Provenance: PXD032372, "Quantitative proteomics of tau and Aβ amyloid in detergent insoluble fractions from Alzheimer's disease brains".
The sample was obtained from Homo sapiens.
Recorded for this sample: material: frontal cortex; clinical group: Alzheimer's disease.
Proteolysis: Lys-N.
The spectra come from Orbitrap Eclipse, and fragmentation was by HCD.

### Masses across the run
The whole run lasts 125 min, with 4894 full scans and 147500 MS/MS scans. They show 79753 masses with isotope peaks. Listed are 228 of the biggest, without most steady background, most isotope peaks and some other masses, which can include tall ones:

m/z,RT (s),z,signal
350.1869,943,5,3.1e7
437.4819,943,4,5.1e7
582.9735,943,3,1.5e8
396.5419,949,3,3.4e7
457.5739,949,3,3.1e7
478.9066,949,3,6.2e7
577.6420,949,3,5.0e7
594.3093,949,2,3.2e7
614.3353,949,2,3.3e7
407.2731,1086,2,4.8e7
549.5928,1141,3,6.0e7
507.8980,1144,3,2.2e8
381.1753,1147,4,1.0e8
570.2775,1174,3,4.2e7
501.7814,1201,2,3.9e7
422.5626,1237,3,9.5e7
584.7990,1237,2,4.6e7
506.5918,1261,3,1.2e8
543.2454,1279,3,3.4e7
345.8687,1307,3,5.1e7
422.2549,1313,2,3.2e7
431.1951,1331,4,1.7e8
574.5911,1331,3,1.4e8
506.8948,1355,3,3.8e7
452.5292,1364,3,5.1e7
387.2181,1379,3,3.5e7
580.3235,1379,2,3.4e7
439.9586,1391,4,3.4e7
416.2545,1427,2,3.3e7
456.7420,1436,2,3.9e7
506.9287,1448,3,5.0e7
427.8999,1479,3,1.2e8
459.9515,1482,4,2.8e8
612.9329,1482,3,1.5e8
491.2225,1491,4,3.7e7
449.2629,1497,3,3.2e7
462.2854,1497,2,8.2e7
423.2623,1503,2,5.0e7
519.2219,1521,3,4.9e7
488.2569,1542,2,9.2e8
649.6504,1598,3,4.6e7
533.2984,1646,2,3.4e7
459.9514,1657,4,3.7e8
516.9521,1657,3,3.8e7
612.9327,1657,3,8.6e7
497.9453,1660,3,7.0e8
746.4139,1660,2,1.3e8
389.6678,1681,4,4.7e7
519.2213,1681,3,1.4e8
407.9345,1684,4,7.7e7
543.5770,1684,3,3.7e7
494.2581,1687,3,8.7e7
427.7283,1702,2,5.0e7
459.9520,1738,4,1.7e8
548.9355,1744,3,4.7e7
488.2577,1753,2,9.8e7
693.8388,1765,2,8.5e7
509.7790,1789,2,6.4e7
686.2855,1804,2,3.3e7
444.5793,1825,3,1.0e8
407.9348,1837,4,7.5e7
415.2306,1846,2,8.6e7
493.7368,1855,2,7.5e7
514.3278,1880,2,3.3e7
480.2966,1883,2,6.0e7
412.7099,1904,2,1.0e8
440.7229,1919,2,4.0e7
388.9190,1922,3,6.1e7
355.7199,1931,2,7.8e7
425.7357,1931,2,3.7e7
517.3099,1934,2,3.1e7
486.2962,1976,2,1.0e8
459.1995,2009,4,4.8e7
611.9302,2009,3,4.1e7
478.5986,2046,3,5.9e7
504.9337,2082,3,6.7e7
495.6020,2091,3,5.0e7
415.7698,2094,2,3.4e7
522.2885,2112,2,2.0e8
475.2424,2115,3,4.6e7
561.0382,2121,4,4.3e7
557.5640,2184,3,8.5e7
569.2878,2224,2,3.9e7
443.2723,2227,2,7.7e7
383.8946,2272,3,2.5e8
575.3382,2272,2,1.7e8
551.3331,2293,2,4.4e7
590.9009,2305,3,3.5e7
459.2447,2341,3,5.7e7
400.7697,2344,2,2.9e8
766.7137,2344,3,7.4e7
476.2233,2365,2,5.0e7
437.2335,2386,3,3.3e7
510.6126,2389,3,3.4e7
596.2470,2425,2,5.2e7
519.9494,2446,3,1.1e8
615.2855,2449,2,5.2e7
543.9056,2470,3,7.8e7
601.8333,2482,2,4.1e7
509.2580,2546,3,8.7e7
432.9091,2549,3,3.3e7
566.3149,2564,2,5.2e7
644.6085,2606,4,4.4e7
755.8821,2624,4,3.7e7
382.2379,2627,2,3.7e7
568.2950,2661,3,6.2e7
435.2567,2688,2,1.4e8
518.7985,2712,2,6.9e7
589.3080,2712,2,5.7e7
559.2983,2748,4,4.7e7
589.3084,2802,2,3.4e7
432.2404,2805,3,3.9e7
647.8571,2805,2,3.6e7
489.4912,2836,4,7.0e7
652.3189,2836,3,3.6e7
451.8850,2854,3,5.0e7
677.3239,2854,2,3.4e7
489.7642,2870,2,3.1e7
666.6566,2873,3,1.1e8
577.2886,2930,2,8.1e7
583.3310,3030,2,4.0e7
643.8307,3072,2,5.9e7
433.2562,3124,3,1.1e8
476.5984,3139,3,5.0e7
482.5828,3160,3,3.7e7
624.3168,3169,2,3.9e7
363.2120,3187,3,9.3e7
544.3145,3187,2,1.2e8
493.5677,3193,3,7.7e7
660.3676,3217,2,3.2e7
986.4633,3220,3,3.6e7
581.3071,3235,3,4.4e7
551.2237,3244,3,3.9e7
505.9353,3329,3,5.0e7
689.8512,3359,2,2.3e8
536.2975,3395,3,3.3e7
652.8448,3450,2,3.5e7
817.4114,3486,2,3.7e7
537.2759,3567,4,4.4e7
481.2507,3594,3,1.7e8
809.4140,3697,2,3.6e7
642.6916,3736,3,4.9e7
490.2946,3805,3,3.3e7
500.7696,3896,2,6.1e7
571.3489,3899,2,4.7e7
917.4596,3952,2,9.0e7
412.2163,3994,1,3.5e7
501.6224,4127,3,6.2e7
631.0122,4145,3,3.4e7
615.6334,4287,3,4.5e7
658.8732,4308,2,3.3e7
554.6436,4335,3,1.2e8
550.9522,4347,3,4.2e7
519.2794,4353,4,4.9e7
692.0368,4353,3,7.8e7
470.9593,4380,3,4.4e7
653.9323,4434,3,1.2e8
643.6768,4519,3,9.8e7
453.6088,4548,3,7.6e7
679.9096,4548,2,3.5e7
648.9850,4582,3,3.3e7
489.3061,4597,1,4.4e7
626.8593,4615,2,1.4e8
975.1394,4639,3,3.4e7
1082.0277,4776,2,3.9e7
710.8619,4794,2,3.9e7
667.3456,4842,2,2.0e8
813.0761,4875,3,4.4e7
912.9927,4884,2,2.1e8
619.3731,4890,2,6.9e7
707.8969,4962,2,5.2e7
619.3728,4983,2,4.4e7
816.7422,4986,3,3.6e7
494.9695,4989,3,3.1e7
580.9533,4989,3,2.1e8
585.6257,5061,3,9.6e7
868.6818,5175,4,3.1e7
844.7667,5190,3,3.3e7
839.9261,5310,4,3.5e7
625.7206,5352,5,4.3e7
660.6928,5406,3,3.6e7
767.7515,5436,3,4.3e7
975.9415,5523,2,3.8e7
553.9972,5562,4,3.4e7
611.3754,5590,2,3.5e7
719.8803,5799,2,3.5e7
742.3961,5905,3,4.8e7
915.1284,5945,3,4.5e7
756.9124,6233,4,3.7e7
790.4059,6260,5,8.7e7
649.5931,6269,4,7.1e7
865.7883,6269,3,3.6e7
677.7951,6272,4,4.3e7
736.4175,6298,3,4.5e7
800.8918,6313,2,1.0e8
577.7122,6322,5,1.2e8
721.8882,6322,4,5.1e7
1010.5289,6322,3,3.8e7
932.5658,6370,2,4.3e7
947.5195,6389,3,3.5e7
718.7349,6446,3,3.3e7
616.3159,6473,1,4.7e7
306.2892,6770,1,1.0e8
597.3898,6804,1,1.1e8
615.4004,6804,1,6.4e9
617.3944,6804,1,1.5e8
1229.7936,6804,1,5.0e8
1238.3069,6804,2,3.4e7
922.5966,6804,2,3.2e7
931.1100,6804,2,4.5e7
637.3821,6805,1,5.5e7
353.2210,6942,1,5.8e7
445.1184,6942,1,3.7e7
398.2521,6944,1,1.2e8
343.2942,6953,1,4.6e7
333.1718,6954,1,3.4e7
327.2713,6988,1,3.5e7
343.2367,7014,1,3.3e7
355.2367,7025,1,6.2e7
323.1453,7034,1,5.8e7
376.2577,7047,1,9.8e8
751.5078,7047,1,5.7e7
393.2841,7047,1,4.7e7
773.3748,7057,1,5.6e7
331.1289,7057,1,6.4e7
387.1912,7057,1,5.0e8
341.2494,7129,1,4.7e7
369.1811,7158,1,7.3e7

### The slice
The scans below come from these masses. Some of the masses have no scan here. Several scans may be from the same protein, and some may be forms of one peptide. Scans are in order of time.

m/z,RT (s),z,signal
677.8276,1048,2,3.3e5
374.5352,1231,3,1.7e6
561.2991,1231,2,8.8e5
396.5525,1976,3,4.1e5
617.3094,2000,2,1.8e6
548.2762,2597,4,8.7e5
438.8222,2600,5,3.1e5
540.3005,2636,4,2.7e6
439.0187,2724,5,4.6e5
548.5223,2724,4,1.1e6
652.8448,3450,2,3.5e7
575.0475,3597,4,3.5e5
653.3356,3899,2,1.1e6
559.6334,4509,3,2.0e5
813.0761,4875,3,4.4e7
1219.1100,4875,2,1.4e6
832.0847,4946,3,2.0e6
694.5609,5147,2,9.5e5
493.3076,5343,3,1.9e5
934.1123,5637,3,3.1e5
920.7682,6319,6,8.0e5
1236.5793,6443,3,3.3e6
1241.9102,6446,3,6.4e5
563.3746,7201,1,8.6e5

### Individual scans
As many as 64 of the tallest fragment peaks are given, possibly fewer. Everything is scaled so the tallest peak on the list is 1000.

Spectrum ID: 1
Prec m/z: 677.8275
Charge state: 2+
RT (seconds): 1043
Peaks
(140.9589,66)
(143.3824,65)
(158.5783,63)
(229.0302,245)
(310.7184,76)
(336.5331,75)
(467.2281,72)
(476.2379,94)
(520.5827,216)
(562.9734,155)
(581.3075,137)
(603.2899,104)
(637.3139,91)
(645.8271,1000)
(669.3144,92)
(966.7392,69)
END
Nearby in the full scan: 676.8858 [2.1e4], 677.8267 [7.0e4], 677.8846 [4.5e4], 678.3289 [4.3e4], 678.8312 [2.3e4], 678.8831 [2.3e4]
Annotation: 467.2281 (y3), 603.2899 (b5), 645.8271 (precursor-CH4SO^2), 669.3144 (precursor-NH3^2)
Likeliest peptide: KQQM[+15.9949]AREYRE [45%]
Protein: 14-3-3 protein zeta/delta (YWHAZ, P63104), if the peptide is right

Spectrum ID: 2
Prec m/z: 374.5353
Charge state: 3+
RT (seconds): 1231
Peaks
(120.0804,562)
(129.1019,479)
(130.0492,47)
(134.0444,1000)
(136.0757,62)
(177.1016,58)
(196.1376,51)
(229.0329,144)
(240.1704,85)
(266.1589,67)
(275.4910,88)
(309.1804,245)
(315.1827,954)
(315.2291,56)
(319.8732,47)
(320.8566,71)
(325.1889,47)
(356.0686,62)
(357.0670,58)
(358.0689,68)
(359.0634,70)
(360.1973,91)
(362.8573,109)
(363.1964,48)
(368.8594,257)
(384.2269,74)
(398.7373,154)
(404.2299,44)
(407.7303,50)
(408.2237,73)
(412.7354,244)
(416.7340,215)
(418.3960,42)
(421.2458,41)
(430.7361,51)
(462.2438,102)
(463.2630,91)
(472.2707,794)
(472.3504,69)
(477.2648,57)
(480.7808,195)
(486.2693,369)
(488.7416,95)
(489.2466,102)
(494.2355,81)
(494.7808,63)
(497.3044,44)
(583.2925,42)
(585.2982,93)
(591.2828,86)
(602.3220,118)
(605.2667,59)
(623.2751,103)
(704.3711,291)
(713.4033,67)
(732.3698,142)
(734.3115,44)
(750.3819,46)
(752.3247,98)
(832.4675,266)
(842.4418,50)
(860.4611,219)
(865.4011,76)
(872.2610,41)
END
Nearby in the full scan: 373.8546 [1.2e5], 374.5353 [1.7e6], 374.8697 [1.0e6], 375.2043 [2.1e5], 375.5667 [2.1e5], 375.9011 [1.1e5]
Annotation: 120.0804 (Imm-F), 129.1019 (b2^2), 134.0444 (y1), 240.1704 (b2-NH3), 368.8594 (precursor-NH3^3), 384.2269 (b6-NH3^2), 412.7354 (b7-NH3^2), 421.2458 (b7^2), 486.2693 (b8-NH3^2), 488.7416 (y8-NH3^2), 489.2466 (y8-NH3^2 iso1), 494.2355 (y4), 494.7808 (b8^2), 605.2667 (y5-H2O), 623.2751 (y5), 734.3115 (y6-H2O), 752.3247 (y6), 865.4011 (y7)
Likeliest peptide: KKLEERGFD [99%]
Protein: Barrier-to-autointegration factor (BANF1, O75531)

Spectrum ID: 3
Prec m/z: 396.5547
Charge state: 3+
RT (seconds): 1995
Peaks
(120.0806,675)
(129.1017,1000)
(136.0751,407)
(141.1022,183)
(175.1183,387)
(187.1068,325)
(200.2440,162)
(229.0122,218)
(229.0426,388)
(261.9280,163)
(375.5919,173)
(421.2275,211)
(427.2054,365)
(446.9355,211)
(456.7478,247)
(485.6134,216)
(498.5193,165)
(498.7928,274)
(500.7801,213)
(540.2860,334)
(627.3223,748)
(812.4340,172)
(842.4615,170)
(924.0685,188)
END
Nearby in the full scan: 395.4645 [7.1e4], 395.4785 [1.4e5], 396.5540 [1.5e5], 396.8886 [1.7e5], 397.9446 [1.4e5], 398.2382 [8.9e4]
Annotation: 120.0806 (Imm-F), 175.1183 (y1), 421.2275 (y7^2), 427.2054 (y3), 456.7478 (y8^2), 540.2860 (y4), 627.3223 (y5)
Likeliest peptide: KFATLSLHDR [99%]
Protein: WD repeat-containing protein 20 (WDR20, Q8TBZ3)

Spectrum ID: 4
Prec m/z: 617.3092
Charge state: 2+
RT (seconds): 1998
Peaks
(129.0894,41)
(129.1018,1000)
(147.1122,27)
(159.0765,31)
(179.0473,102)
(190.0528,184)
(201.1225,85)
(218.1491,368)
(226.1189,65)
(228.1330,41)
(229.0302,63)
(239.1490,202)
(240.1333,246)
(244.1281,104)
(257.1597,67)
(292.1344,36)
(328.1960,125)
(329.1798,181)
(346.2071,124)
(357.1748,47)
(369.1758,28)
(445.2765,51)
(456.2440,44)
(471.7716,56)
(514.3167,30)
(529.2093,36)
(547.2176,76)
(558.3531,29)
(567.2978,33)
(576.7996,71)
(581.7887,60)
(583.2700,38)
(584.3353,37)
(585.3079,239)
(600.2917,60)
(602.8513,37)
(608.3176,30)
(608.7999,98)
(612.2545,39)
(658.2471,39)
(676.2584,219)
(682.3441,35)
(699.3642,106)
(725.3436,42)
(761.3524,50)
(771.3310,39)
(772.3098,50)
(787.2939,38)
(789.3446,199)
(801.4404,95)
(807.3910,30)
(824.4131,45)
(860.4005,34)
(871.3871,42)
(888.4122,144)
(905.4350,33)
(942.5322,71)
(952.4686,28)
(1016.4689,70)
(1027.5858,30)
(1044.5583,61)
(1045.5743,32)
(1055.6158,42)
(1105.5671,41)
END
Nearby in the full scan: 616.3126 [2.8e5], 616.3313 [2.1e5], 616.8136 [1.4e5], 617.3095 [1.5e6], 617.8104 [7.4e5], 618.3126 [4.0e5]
Annotation: 190.0528 (b1), 201.1225 (y2-NH3), 218.1491 (y2), 328.1960 (y3-H2O), 329.1798 (y3-NH3), 346.2071 (y3), 357.1748 (int. NEL), 369.1758 (b3-CH4SO), 445.2765 (y4), 456.2440 (int. NELV), 529.2093 (b4-H2O), 547.2176 (b4), 558.3531 (y5), 585.3079 (precursor-CH4SO^2), 608.7999 (precursor-NH3^2), 658.2471 (b5-H2O), 676.2584 (b5), 725.3436 (b6-CH4SO), 761.3524 (a6), 771.3310 (b6-H2O), 772.3098 (b6-NH3), 789.3446 (b6), 801.4404 (y7), 824.4131 (b7-CH4SO), 871.3871 (b7-NH3), 888.4122 (b7), 952.4686 (b8-CH4SO), 1016.4689 (b8), 1044.5583 (y9)
Likeliest peptide: [+42.0106]-M[+15.9949]DKNELVQKA [99%]
Protein: 14-3-3 protein zeta/delta (YWHAZ, P63104)

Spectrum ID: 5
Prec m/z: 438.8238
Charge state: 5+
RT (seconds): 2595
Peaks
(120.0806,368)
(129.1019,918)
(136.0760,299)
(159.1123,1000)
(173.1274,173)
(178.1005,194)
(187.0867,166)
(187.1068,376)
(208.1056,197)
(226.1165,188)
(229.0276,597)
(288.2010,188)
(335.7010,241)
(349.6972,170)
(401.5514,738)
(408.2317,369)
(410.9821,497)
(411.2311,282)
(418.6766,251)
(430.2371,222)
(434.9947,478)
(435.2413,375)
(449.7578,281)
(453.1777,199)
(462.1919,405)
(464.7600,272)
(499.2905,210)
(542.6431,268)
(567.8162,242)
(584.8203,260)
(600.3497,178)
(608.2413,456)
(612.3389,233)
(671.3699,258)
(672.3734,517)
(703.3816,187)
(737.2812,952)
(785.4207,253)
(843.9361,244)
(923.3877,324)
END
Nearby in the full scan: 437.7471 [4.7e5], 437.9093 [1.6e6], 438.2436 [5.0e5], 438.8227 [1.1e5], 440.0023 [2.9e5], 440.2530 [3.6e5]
Annotation: 349.6972 (b6^2), 418.6766 (y7^2), 449.7578 (b8^2), 462.1919 (y8^2), 499.2905 (b9^2), 584.8203 (b11^2), 608.2413 (y5), 737.2812 (y6), 923.3877 (y8)
Likeliest peptide: KRGDQLLSVNGVSVEGEHHE [90%]
Protein: Protein lin-7 homolog A (LIN7A, O14910) (or a close relative)

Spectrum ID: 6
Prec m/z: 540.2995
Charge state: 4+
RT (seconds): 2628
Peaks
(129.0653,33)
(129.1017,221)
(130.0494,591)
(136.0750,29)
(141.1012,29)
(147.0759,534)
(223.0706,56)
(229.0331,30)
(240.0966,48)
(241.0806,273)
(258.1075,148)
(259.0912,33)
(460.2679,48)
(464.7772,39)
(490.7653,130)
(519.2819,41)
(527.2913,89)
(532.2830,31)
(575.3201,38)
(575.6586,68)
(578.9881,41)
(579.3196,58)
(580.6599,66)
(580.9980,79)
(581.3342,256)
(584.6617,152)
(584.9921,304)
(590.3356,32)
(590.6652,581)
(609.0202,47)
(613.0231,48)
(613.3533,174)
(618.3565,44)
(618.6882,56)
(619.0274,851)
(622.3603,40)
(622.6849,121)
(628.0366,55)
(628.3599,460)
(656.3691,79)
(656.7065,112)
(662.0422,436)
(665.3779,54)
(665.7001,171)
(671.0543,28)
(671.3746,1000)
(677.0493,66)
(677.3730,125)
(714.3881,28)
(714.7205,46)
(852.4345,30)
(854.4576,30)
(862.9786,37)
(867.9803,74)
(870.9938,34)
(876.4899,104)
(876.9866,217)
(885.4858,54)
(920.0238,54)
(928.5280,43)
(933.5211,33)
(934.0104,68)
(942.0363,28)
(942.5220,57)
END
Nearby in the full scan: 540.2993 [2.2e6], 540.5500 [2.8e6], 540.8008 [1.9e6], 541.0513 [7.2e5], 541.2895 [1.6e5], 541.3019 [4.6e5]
Annotation: 129.0653 (y1-H2O), 130.0494 (y1-NH3), 147.0759 (y1), 258.1075 (y2-H2O), 259.0912 (y2-NH3), 590.6652 (b16^3), 628.3599 (b17^3), 671.3746 (b18^3), 876.4899 (b16-H2O^2), 876.9866 (b16-NH3^2), 933.5211 (b17-NH3^2), 942.0363 (b17^2)
Likeliest peptide: KNVVGARRSSWRVVSSIEQ [60%]
Protein: 14-3-3 protein zeta/delta (YWHAZ, P63104), if the peptide is right

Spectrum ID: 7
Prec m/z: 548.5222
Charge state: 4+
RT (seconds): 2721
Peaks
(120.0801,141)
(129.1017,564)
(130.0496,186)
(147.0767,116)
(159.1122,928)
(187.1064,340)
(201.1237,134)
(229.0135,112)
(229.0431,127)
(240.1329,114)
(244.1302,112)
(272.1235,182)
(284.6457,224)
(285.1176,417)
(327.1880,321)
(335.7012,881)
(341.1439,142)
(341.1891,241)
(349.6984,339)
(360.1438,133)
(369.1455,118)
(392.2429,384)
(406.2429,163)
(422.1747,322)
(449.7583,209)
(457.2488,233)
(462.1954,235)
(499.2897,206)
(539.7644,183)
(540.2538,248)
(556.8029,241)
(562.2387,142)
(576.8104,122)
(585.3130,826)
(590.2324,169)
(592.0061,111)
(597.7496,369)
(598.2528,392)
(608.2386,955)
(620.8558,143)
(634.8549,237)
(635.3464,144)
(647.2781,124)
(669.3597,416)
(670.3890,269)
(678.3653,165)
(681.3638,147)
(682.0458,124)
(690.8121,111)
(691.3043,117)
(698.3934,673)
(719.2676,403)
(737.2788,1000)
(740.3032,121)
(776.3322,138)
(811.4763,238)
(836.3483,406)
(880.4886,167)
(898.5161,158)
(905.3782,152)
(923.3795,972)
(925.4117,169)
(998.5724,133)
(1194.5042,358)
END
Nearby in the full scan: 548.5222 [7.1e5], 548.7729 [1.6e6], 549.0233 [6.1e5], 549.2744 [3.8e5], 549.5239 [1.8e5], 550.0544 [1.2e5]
Compared with scan 5, the neutral mass is about 0.98 Da heavier. Shared peaks include that scan's b6^2, b8^2, b9^2, y5, y6, y8 and y8^2.
Annotation: 130.0496 (y1-H2O), 159.1122 (int. SV-CO), 187.1064 (int. SV), 201.1237 (int. LS), 244.1302 (int. GVS), 272.1235 (int. VN[+0.9840]G), 284.6457 (b5-NH3^2), 285.1176 (y2), 341.1891 (b6-NH3^2), 349.6984 (b6^2), 360.1438 (y6-H2O^2), 369.1455 (y6^2), 406.2429 (b7^2), 422.1747 (y3), 449.7583 (b8^2), 457.2488 (b4), 462.1954 (y8^2), 499.2897 (b9^2), 556.8029 (b10^2), 576.8104 (b11-NH3^2), 585.3130 (b5), 590.2324 (y5-H2O), 597.7496 (y11^2), 598.2528 (y11^2 iso1), 608.2386 (y5), 634.8549 (b12^2), 647.2781 (y12^2), 669.3597 (b13-H2O^2), 678.3653 (b13^2), 681.3638 (b6-NH3), 690.8121 (y13^2), 698.3934 (b6), 719.2676 (y6-H2O), 737.2788 (y6), 811.4763 (b7), 836.3483 (y7), 880.4886 (b8-H2O), 898.5161 (b8), 905.3782 (y8-H2O), 923.3795 (y8), 1194.5042 (y11)
Likeliest peptide: KRGDQLLSVN[+0.9840]GVSVEGEHHE [99%]
Protein: Protein lin-7 homolog A (LIN7A, O14910) (or a close relative)

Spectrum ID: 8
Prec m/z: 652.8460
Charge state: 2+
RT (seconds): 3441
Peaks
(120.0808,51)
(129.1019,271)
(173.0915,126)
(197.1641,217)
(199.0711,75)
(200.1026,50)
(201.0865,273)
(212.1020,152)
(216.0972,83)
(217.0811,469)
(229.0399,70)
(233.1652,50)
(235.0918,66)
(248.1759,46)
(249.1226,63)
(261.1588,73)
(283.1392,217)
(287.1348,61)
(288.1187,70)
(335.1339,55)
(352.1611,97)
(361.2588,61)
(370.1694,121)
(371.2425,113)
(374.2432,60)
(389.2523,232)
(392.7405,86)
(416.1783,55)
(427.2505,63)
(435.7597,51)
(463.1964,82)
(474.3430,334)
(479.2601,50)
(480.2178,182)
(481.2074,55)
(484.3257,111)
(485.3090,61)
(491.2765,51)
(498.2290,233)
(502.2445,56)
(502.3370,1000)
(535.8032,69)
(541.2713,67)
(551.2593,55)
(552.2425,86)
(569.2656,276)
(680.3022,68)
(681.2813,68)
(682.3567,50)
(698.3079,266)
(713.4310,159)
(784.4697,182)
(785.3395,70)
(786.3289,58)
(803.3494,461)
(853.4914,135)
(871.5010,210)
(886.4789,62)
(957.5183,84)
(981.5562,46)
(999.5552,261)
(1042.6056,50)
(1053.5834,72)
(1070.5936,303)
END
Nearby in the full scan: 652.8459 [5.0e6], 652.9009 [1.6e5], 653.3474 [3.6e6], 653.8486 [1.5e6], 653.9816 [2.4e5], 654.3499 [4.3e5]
Annotation: 120.0808 (Imm-F), 173.0915 (int. AE-CO), 200.1026 (int. QA), 201.0865 (int. AE), 212.1020 (int. PN), 216.0972 (int. SQ), 217.0811 (y2-H2O), 233.1652 (int. FL-CO), 235.0918 (y2), 248.1759 (a2), 261.1588 (int. FL), 283.1392 (int. PNA), 287.1348 (int. ASQ), 288.1187 (y3-H2O), 361.2588 (a3), 370.1694 (int. PNAS), 371.2425 (b3-H2O), 374.2432 (int. FLI), 389.2523 (b3), 392.7405 (b7^2), 416.1783 (y4-H2O), 427.2505 (b8-H2O^2), 474.3430 (a4), 484.3257 (b4-H2O), 485.3090 (b4-NH3), 491.2765 (b9-H2O^2), 498.2290 (int. PNASQ), 502.3370 (b4), 535.8032 (b10^2), 569.2656 (int. PNASQA), 713.4310 (b6), 784.4697 (b7), 785.3395 (y8-H2O), 786.3289 (y8-NH3), 803.3494 (y8), 853.4914 (b8-H2O), 871.5010 (b8), 981.5562 (b9-H2O), 999.5552 (b9), 1042.6056 (a10), 1070.5936 (b10)
Likeliest peptide: KFLIPNASQAES [99%]
Protein: 14-3-3 protein zeta/delta (YWHAZ, P63104)

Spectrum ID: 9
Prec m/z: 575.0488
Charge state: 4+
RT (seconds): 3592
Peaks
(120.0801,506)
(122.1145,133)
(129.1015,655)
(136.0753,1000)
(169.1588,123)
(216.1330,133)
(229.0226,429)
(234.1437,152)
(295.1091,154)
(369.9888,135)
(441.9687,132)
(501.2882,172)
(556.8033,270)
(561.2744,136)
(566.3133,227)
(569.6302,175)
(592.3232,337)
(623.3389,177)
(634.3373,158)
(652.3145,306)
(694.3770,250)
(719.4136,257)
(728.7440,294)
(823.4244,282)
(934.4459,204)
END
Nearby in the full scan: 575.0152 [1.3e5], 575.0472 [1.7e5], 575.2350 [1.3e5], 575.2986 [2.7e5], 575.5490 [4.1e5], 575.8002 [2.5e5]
Annotation: 120.0801 (Imm-F), 129.1015 (b2^2), 136.0753 (Imm-Y), 216.1330 (y2-H2O), 234.1437 (y2), 556.8033 (b10^2), 592.3232 (b11^2), 623.3389 (y5), 694.3770 (y6), 823.4244 (y7), 934.4459 (y8-NH3)
Likeliest peptide: KKGIVDQSQQAYQEAFEISK [90%]
Protein: 14-3-3 protein zeta/delta (YWHAZ, P63104)

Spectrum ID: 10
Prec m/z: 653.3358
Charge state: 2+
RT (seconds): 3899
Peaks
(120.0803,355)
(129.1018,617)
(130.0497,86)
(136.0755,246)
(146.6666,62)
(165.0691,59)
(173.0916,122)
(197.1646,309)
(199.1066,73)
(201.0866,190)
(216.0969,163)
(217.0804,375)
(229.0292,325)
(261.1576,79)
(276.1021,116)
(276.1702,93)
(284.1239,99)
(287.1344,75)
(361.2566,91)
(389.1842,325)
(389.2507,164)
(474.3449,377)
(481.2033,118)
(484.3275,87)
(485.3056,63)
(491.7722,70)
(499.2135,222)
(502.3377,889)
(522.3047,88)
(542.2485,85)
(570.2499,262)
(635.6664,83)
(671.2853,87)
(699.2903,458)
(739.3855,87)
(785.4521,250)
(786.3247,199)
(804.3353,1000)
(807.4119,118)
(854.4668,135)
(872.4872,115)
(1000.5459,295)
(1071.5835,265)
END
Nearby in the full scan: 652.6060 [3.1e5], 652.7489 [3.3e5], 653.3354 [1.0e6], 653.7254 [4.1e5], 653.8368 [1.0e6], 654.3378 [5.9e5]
Against scan 8, the neutral mass is about 0.98 Da heavier. The peaks in common include that scan's b3 and b4. Moved by the same mass: scan 8's b7 to 785.4521, b8 to 872.4872, b9 to 1000.5459, b10 to 1071.5835, y8 to 804.3353.
Annotation: 120.0803 (Imm-F), 173.0916 (int. AE-CO), 201.0866 (int. AE), 216.0969 (int. SQ), 217.0804 (y2-H2O), 261.1576 (int. FL), 276.1702 (b2), 284.1239 (int. PN[+0.9840]A), 287.1344 (int. ASQ), 361.2566 (a3), 389.2507 (b3), 474.3449 (a4), 484.3275 (b4-H2O), 485.3056 (b4-NH3), 491.7722 (b9-H2O^2), 499.2135 (int. PN[+0.9840]ASQ), 502.3377 (b4), 570.2499 (int. PN[+0.9840]ASQA), 785.4521 (b7), 786.3247 (y8-H2O), 804.3353 (y8), 854.4668 (b8-H2O), 872.4872 (b8), 1000.5459 (b9), 1071.5835 (b10)
Likeliest peptide: KFLIPN[+0.9840]ASQAES [95%]
Protein: 14-3-3 protein zeta/delta (YWHAZ, P63104)

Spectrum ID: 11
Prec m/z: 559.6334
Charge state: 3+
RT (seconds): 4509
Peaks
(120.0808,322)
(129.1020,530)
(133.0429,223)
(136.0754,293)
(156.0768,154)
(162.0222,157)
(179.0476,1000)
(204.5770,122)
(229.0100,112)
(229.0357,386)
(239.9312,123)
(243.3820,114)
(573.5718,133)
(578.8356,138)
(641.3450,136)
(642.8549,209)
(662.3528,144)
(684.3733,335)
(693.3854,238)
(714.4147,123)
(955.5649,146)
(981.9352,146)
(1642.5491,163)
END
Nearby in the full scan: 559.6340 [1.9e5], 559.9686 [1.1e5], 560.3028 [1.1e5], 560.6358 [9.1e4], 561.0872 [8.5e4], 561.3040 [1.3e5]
Annotation: 133.0429 (Imm-C(cam)), 179.0476 (y1), 642.8549 (b11^2), 684.3733 (b12-H2O^2), 693.3854 (b12^2), 955.5649 (b8)
Likeliest peptide: KSDLRLIEVTETIC[+57.0215] [90%]
Protein: Protein canopy homolog 3 (CNPY3, Q9BT09)

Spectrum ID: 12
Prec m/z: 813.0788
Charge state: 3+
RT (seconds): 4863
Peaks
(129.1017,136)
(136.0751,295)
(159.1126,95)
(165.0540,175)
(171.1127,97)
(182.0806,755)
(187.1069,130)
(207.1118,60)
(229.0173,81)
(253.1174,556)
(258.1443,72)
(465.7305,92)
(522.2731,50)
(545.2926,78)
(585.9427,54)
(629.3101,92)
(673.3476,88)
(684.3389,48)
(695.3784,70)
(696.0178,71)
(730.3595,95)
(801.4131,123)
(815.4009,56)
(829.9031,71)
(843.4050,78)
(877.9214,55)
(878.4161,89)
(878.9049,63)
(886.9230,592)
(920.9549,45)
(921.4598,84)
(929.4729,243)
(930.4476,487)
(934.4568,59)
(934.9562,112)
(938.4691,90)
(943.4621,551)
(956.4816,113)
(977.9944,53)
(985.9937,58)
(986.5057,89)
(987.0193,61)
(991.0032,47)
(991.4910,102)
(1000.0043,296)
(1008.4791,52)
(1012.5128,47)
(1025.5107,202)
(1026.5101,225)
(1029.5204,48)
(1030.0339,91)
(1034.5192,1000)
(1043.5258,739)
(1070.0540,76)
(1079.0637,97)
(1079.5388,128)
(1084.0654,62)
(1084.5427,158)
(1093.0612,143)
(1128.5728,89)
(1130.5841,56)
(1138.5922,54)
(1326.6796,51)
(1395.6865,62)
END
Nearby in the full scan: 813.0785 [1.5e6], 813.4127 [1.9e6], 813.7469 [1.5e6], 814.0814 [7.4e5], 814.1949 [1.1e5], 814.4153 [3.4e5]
Annotation: 136.0751 (Imm-Y), 159.1126 (int. SV-CO), 171.1127 (int. VA), 182.0806 (y1), 187.1069 (int. SV), 253.1174 (y2), 258.1443 (int. SVA), 465.7305 (b9^2), 522.2731 (b10^2), 545.2926 (b5), 673.3476 (b6), 730.3595 (b7), 801.4131 (b8), 829.9031 (b15^2), 877.9214 (b16-H2O^2), 878.4161 (b16-NH3^2), 886.9230 (b16^2), 930.4476 (b9), 934.4568 (b17-H2O^2), 934.9562 (b17-NH3^2), 938.4691 (y17-NH3^2), 943.4621 (b17^2), 991.0032 (b18-H2O^2), 991.4910 (b18-NH3^2), 1000.0043 (b18^2), 1025.5107 (b10-H2O), 1026.5101 (b10-NH3), 1034.5192 (b19-H2O^2), 1043.5258 (b10), 1084.0654 (b20-H2O^2), 1084.5427 (b20-NH3^2), 1093.0612 (b20^2), 1128.5728 (b21^2), 1130.5841 (b11)
Likeliest peptide: KSVTEQGAELSNEERNLLSVAY [99%]
Protein: 14-3-3 protein zeta/delta (YWHAZ, P63104)

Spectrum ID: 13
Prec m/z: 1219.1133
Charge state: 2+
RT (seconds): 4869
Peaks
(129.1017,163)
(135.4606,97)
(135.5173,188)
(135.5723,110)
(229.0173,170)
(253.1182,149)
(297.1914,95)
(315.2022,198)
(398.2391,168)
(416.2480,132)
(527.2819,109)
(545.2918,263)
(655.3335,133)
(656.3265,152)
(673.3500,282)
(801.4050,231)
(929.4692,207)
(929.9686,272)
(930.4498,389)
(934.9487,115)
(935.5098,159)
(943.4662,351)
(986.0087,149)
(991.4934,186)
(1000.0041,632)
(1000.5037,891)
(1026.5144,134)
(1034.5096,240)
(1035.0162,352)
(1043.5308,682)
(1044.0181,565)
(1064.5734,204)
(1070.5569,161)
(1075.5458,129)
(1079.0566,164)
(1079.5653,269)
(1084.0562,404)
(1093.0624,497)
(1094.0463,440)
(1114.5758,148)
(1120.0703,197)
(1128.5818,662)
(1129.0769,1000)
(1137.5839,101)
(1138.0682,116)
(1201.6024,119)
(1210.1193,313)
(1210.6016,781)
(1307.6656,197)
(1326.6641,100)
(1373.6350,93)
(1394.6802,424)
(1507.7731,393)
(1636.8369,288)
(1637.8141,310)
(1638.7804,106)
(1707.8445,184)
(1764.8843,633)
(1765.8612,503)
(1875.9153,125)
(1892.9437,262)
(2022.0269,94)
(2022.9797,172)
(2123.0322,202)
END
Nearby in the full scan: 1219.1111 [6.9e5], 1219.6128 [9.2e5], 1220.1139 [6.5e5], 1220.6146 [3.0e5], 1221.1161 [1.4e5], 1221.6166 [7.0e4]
The same neutral mass as scan 12, in a different charge state and at about the same time. Shared peaks include that scan's b8, b9, b10, b17^2, b18^2, b20^2, b21^2 and y2.
Annotation: 253.1182 (y2), 297.1914 (b3-H2O), 315.2022 (b3), 398.2391 (b4-H2O), 416.2480 (b4), 527.2819 (b5-H2O), 545.2918 (b5), 655.3335 (b6-H2O), 656.3265 (b6-NH3), 673.3500 (b6), 801.4050 (b8), 930.4498 (b9), 934.9487 (b17-NH3^2), 943.4662 (b17^2), 991.4934 (b18-NH3^2), 1000.0041 (b18^2), 1000.5037 (b18^2 iso1), 1026.5144 (b10-NH3), 1034.5096 (b19-H2O^2), 1035.0162 (b19-NH3^2), 1043.5308 (b10), 1064.5734 (y9), 1084.0562 (b20-H2O^2), 1093.0624 (b20^2), 1120.0703 (b21-NH3^2), 1128.5818 (b21^2), 1129.0769 (b21^2 iso1), 1210.1193 (precursor-H2O^2), 1210.6016 (precursor-NH3^2), 1307.6656 (y11), 1373.6350 (b13), 1394.6802 (y12), 1507.7731 (y13), 1636.8369 (y14), 1707.8445 (y15), 1764.8843 (y16), 1875.9153 (y17-NH3), 1892.9437 (y17), 2123.0322 (y19)
Likeliest peptide: KSVTEQGAELSNEERNLLSVAY [99%]
Protein: 14-3-3 protein zeta/delta (YWHAZ, P63104)

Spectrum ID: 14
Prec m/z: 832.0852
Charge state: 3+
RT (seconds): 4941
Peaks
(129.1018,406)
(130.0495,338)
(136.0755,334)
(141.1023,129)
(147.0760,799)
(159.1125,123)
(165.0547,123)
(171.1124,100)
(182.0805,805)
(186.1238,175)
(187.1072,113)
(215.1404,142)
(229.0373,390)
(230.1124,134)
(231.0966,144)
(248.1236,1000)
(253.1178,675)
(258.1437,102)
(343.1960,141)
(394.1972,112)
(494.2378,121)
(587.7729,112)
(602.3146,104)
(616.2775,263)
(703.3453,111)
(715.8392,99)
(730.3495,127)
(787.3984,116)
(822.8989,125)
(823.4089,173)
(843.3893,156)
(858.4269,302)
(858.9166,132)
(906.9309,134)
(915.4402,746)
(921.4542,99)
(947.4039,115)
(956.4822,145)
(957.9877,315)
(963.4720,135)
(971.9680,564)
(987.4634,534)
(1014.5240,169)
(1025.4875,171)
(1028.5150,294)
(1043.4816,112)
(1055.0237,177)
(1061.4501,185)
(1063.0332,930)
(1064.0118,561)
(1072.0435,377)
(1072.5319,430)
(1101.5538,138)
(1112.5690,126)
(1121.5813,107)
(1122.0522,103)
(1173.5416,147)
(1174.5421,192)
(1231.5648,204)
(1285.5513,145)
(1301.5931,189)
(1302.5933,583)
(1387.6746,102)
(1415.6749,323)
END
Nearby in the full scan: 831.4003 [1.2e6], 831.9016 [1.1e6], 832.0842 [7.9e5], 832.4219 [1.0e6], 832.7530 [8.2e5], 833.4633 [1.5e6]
Annotation: 136.0755 (Imm-Y), 182.0805 (y1), 253.1178 (y2), 258.1437 (int. SVA), 394.1972 (b7^2), 494.2378 (b9^2), 602.3146 (b5), 715.8392 (b13^2), 787.3984 (b7), 858.4269 (b8), 906.9309 (b16-NH3^2), 915.4402 (b16^2), 963.4720 (b17-NH3^2), 971.9680 (b17^2), 987.4634 (b9), 1028.5150 (b18^2), 1063.0332 (b19-H2O^2), 1072.0435 (b19^2), 1112.5690 (b20-H2O^2), 1121.5813 (b20^2)
Likeliest peptide: KSVTE[+57.0215]QGAELSNEERNLLSVAY [45%]; or K[+57.0215]SVTEQGAELSNEERNLLSVAY [20%]; or [+57.0215]-KSVTEQGAELSNEERNLLSVAY [10%]
The fragments leave the site open.
Protein: 14-3-3 protein zeta/delta (YWHAZ, P63104), if the peptide is right

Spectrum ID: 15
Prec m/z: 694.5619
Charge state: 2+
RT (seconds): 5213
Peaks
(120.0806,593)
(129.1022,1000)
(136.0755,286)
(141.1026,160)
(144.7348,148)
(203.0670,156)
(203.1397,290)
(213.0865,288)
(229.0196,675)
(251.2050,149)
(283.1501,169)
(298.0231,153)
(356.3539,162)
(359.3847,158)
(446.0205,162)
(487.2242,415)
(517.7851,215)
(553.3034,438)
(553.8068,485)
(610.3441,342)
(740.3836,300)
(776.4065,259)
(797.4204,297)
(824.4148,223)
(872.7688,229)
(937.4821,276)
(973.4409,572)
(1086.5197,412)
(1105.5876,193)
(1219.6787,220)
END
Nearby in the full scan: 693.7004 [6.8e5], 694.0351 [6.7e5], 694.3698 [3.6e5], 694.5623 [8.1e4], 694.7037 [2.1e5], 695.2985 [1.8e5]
Annotation: no assignments
Likeliest peptide: no peptide assigned

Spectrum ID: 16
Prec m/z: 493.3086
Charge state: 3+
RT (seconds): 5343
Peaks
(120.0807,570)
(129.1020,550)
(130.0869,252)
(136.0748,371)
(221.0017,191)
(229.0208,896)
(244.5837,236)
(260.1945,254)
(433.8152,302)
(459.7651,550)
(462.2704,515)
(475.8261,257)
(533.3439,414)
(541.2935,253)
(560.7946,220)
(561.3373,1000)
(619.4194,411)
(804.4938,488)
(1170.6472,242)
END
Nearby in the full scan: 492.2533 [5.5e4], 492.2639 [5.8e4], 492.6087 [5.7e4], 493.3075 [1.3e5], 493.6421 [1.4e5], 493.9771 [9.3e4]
Annotation: 120.0807 (Imm-F), 129.1020 (y1-H2O), 130.0869 (y1-NH3), 136.0748 (Imm-Y), 260.1945 (y2), 462.2704 (b4), 533.3439 (a5), 561.3373 (b5), 619.4194 (y5), 804.4938 (y7)
Likeliest peptide: KAYVVLGQFLVLK [90%]
Protein: Barrier-to-autointegration factor (BANF1, O75531)

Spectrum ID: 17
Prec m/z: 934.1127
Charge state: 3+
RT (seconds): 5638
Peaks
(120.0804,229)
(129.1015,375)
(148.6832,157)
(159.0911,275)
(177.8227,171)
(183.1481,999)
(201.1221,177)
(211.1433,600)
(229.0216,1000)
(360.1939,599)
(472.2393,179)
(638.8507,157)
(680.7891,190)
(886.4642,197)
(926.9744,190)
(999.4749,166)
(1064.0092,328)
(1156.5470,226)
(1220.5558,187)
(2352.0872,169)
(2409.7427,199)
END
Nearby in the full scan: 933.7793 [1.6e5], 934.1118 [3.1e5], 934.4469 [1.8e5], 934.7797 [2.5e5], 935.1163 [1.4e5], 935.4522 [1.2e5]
Annotation: no assignments
Likeliest peptide: not identified

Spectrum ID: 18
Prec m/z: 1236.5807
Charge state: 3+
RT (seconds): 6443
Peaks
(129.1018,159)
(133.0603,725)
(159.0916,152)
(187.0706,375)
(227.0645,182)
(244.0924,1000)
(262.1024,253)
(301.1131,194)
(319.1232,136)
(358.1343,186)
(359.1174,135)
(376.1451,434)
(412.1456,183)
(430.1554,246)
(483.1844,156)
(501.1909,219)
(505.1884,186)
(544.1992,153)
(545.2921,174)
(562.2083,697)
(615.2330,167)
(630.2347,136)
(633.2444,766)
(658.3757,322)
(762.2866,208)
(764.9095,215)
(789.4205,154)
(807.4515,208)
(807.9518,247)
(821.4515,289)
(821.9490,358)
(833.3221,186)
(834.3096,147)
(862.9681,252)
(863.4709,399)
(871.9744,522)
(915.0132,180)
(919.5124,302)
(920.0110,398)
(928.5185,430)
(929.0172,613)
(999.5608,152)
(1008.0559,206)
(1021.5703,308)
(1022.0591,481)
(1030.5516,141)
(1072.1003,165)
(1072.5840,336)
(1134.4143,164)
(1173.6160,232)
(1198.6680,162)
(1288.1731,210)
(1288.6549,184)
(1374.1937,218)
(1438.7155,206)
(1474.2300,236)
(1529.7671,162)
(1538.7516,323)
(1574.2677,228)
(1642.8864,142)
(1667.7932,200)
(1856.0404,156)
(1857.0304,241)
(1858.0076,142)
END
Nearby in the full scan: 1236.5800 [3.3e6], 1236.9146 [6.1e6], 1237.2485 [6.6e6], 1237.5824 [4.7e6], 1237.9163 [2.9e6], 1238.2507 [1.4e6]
Annotation: 133.0603 (y1), 159.0916 (Imm-W), 187.0706 (int. GE), 244.0924 (y2-H2O), 262.1024 (y2), 301.1131 (y3-H2O), 319.1232 (y3), 358.1343 (y4-H2O), 359.1174 (y4-NH3), 376.1451 (y4), 430.1554 (int. QGDE), 505.1884 (y5), 544.1992 (y6-H2O), 545.2921 (b5), 562.2083 (y6), 615.2330 (y7-H2O), 633.2444 (y7), 658.3757 (b6), 762.2866 (y8), 764.9095 (b13^2), 789.4205 (b7), 821.4515 (b14^2), 821.9490 (b14^2 iso1), 833.3221 (y9), 862.9681 (b15-H2O^2), 863.4709 (b15-H2O^2 iso1), 871.9744 (b15^2), 919.5124 (b16-H2O^2), 920.0110 (b16-NH3^2), 928.5185 (b16^2), 929.0172 (b16^2 iso1), 1030.5516 (b9), 1134.4143 (y12), 1856.0404 (b16), 1857.0304 (b16 iso1)
Likeliest peptide: KDSTLIMQLLRDNLTLWTSDTQGDEAEAGEGGEN [99%]
Protein: 14-3-3 protein zeta/delta (YWHAZ, P63104)

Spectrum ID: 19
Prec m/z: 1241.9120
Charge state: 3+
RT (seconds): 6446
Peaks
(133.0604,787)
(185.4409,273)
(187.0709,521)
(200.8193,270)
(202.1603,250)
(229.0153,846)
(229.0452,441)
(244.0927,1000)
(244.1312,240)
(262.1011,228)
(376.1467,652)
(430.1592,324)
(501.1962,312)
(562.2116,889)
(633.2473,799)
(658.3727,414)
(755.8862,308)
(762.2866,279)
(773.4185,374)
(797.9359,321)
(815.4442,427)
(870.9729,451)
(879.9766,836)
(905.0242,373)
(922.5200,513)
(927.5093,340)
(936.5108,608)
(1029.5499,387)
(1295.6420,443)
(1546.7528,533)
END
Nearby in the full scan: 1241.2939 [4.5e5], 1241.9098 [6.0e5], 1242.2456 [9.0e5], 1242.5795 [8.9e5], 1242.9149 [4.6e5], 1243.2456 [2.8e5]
Compared with scan 18, this peptide measures about 15.99 Da heavier. Recurring here: that scan's b6, y1, y2, y4, y6, y7 and y8. Moved by the same mass, divided by the ion's charge: scan 18's b15^2 to 879.9766, b16^2 to 936.5108.
Annotation: 133.0604 (y1), 187.0709 (int. GE), 244.0927 (y2-H2O), 244.1312 (b2), 262.1011 (y2), 376.1467 (y4), 562.2116 (y6), 633.2473 (y7), 658.3727 (b6), 762.2866 (y8), 870.9729 (b15-H2O^2), 879.9766 (b15^2), 927.5093 (b16-H2O^2), 936.5108 (b16^2), 1029.5499 (b17^2), 1295.6420 (b22^2)
Likeliest peptide: KDSTLIM[+15.9949]QLLRDNLTLWTSDTQGDEAEAGEGGEN [90%]
Protein: 14-3-3 protein zeta/delta (YWHAZ, P63104)

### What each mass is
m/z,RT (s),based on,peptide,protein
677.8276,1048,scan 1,KQQM[+15.9949]AREYRE (only a guess),"YWHAZ, if the peptide is right"
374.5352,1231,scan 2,KKLEERGFD,BANF1
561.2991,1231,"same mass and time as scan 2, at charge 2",KKLEERGFD,BANF1
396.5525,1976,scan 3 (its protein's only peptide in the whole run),KFATLSLHDR,WDR20 (rests on one peptide)
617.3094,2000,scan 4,[+42.0106]-M[+15.9949]DKNELVQKA,YWHAZ
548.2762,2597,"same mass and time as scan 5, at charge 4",KRGDQLLSVNGVSVEGEHHE,LIN7A (or a close relative)
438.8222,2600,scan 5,KRGDQLLSVNGVSVEGEHHE,LIN7A (or a close relative)
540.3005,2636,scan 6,KNVVGARRSSWRVVSSIEQ (uncertain),"YWHAZ, if the peptide is right"
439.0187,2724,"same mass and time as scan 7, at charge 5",KRGDQLLSVN[+0.9840]GVSVEGEHHE,LIN7A (or a close relative)
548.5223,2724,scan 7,KRGDQLLSVN[+0.9840]GVSVEGEHHE,LIN7A (or a close relative)
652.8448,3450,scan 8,KFLIPNASQAES,YWHAZ
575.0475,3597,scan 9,KKGIVDQSQQAYQEAFEISK,YWHAZ
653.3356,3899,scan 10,KFLIPN[+0.9840]ASQAES,YWHAZ
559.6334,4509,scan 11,KSDLRLIEVTETIC[+57.0215],CNPY3
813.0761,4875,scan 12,KSVTEQGAELSNEERNLLSVAY,YWHAZ
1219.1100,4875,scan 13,KSVTEQGAELSNEERNLLSVAY,YWHAZ
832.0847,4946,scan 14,KSVTE[+57.0215]QGAELSNEERNLLSVAY (only a guess),"YWHAZ, if the peptide is right"
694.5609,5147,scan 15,unlabelled,-
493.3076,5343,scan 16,KAYVVLGQFLVLK,BANF1
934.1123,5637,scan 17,unlabelled,-
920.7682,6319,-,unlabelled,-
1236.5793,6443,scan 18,KDSTLIMQLLRDNLTLWTSDTQGDEAEAGEGGEN,YWHAZ
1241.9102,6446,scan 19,KDSTLIM[+15.9949]QLLRDNLTLWTSDTQGDEAEAGEGGEN,YWHAZ
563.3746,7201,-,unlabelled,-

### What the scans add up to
- Scans 2 and 16: 2 peptides of Barrier-to-autointegration factor (BANF1, O75531). These scans cover residues 32-53 of its 89 residues.
- Scans 4, 8, 9, 10, 12, 13, 18 and 19: 5 peptides of 14-3-3 protein zeta/delta (YWHAZ, P63104). These scans cover residues 1-10, 27-48, 103-114, 138-157 and 212-245 of its 245 residues. Scans 1, 6 and 14 may belong here too.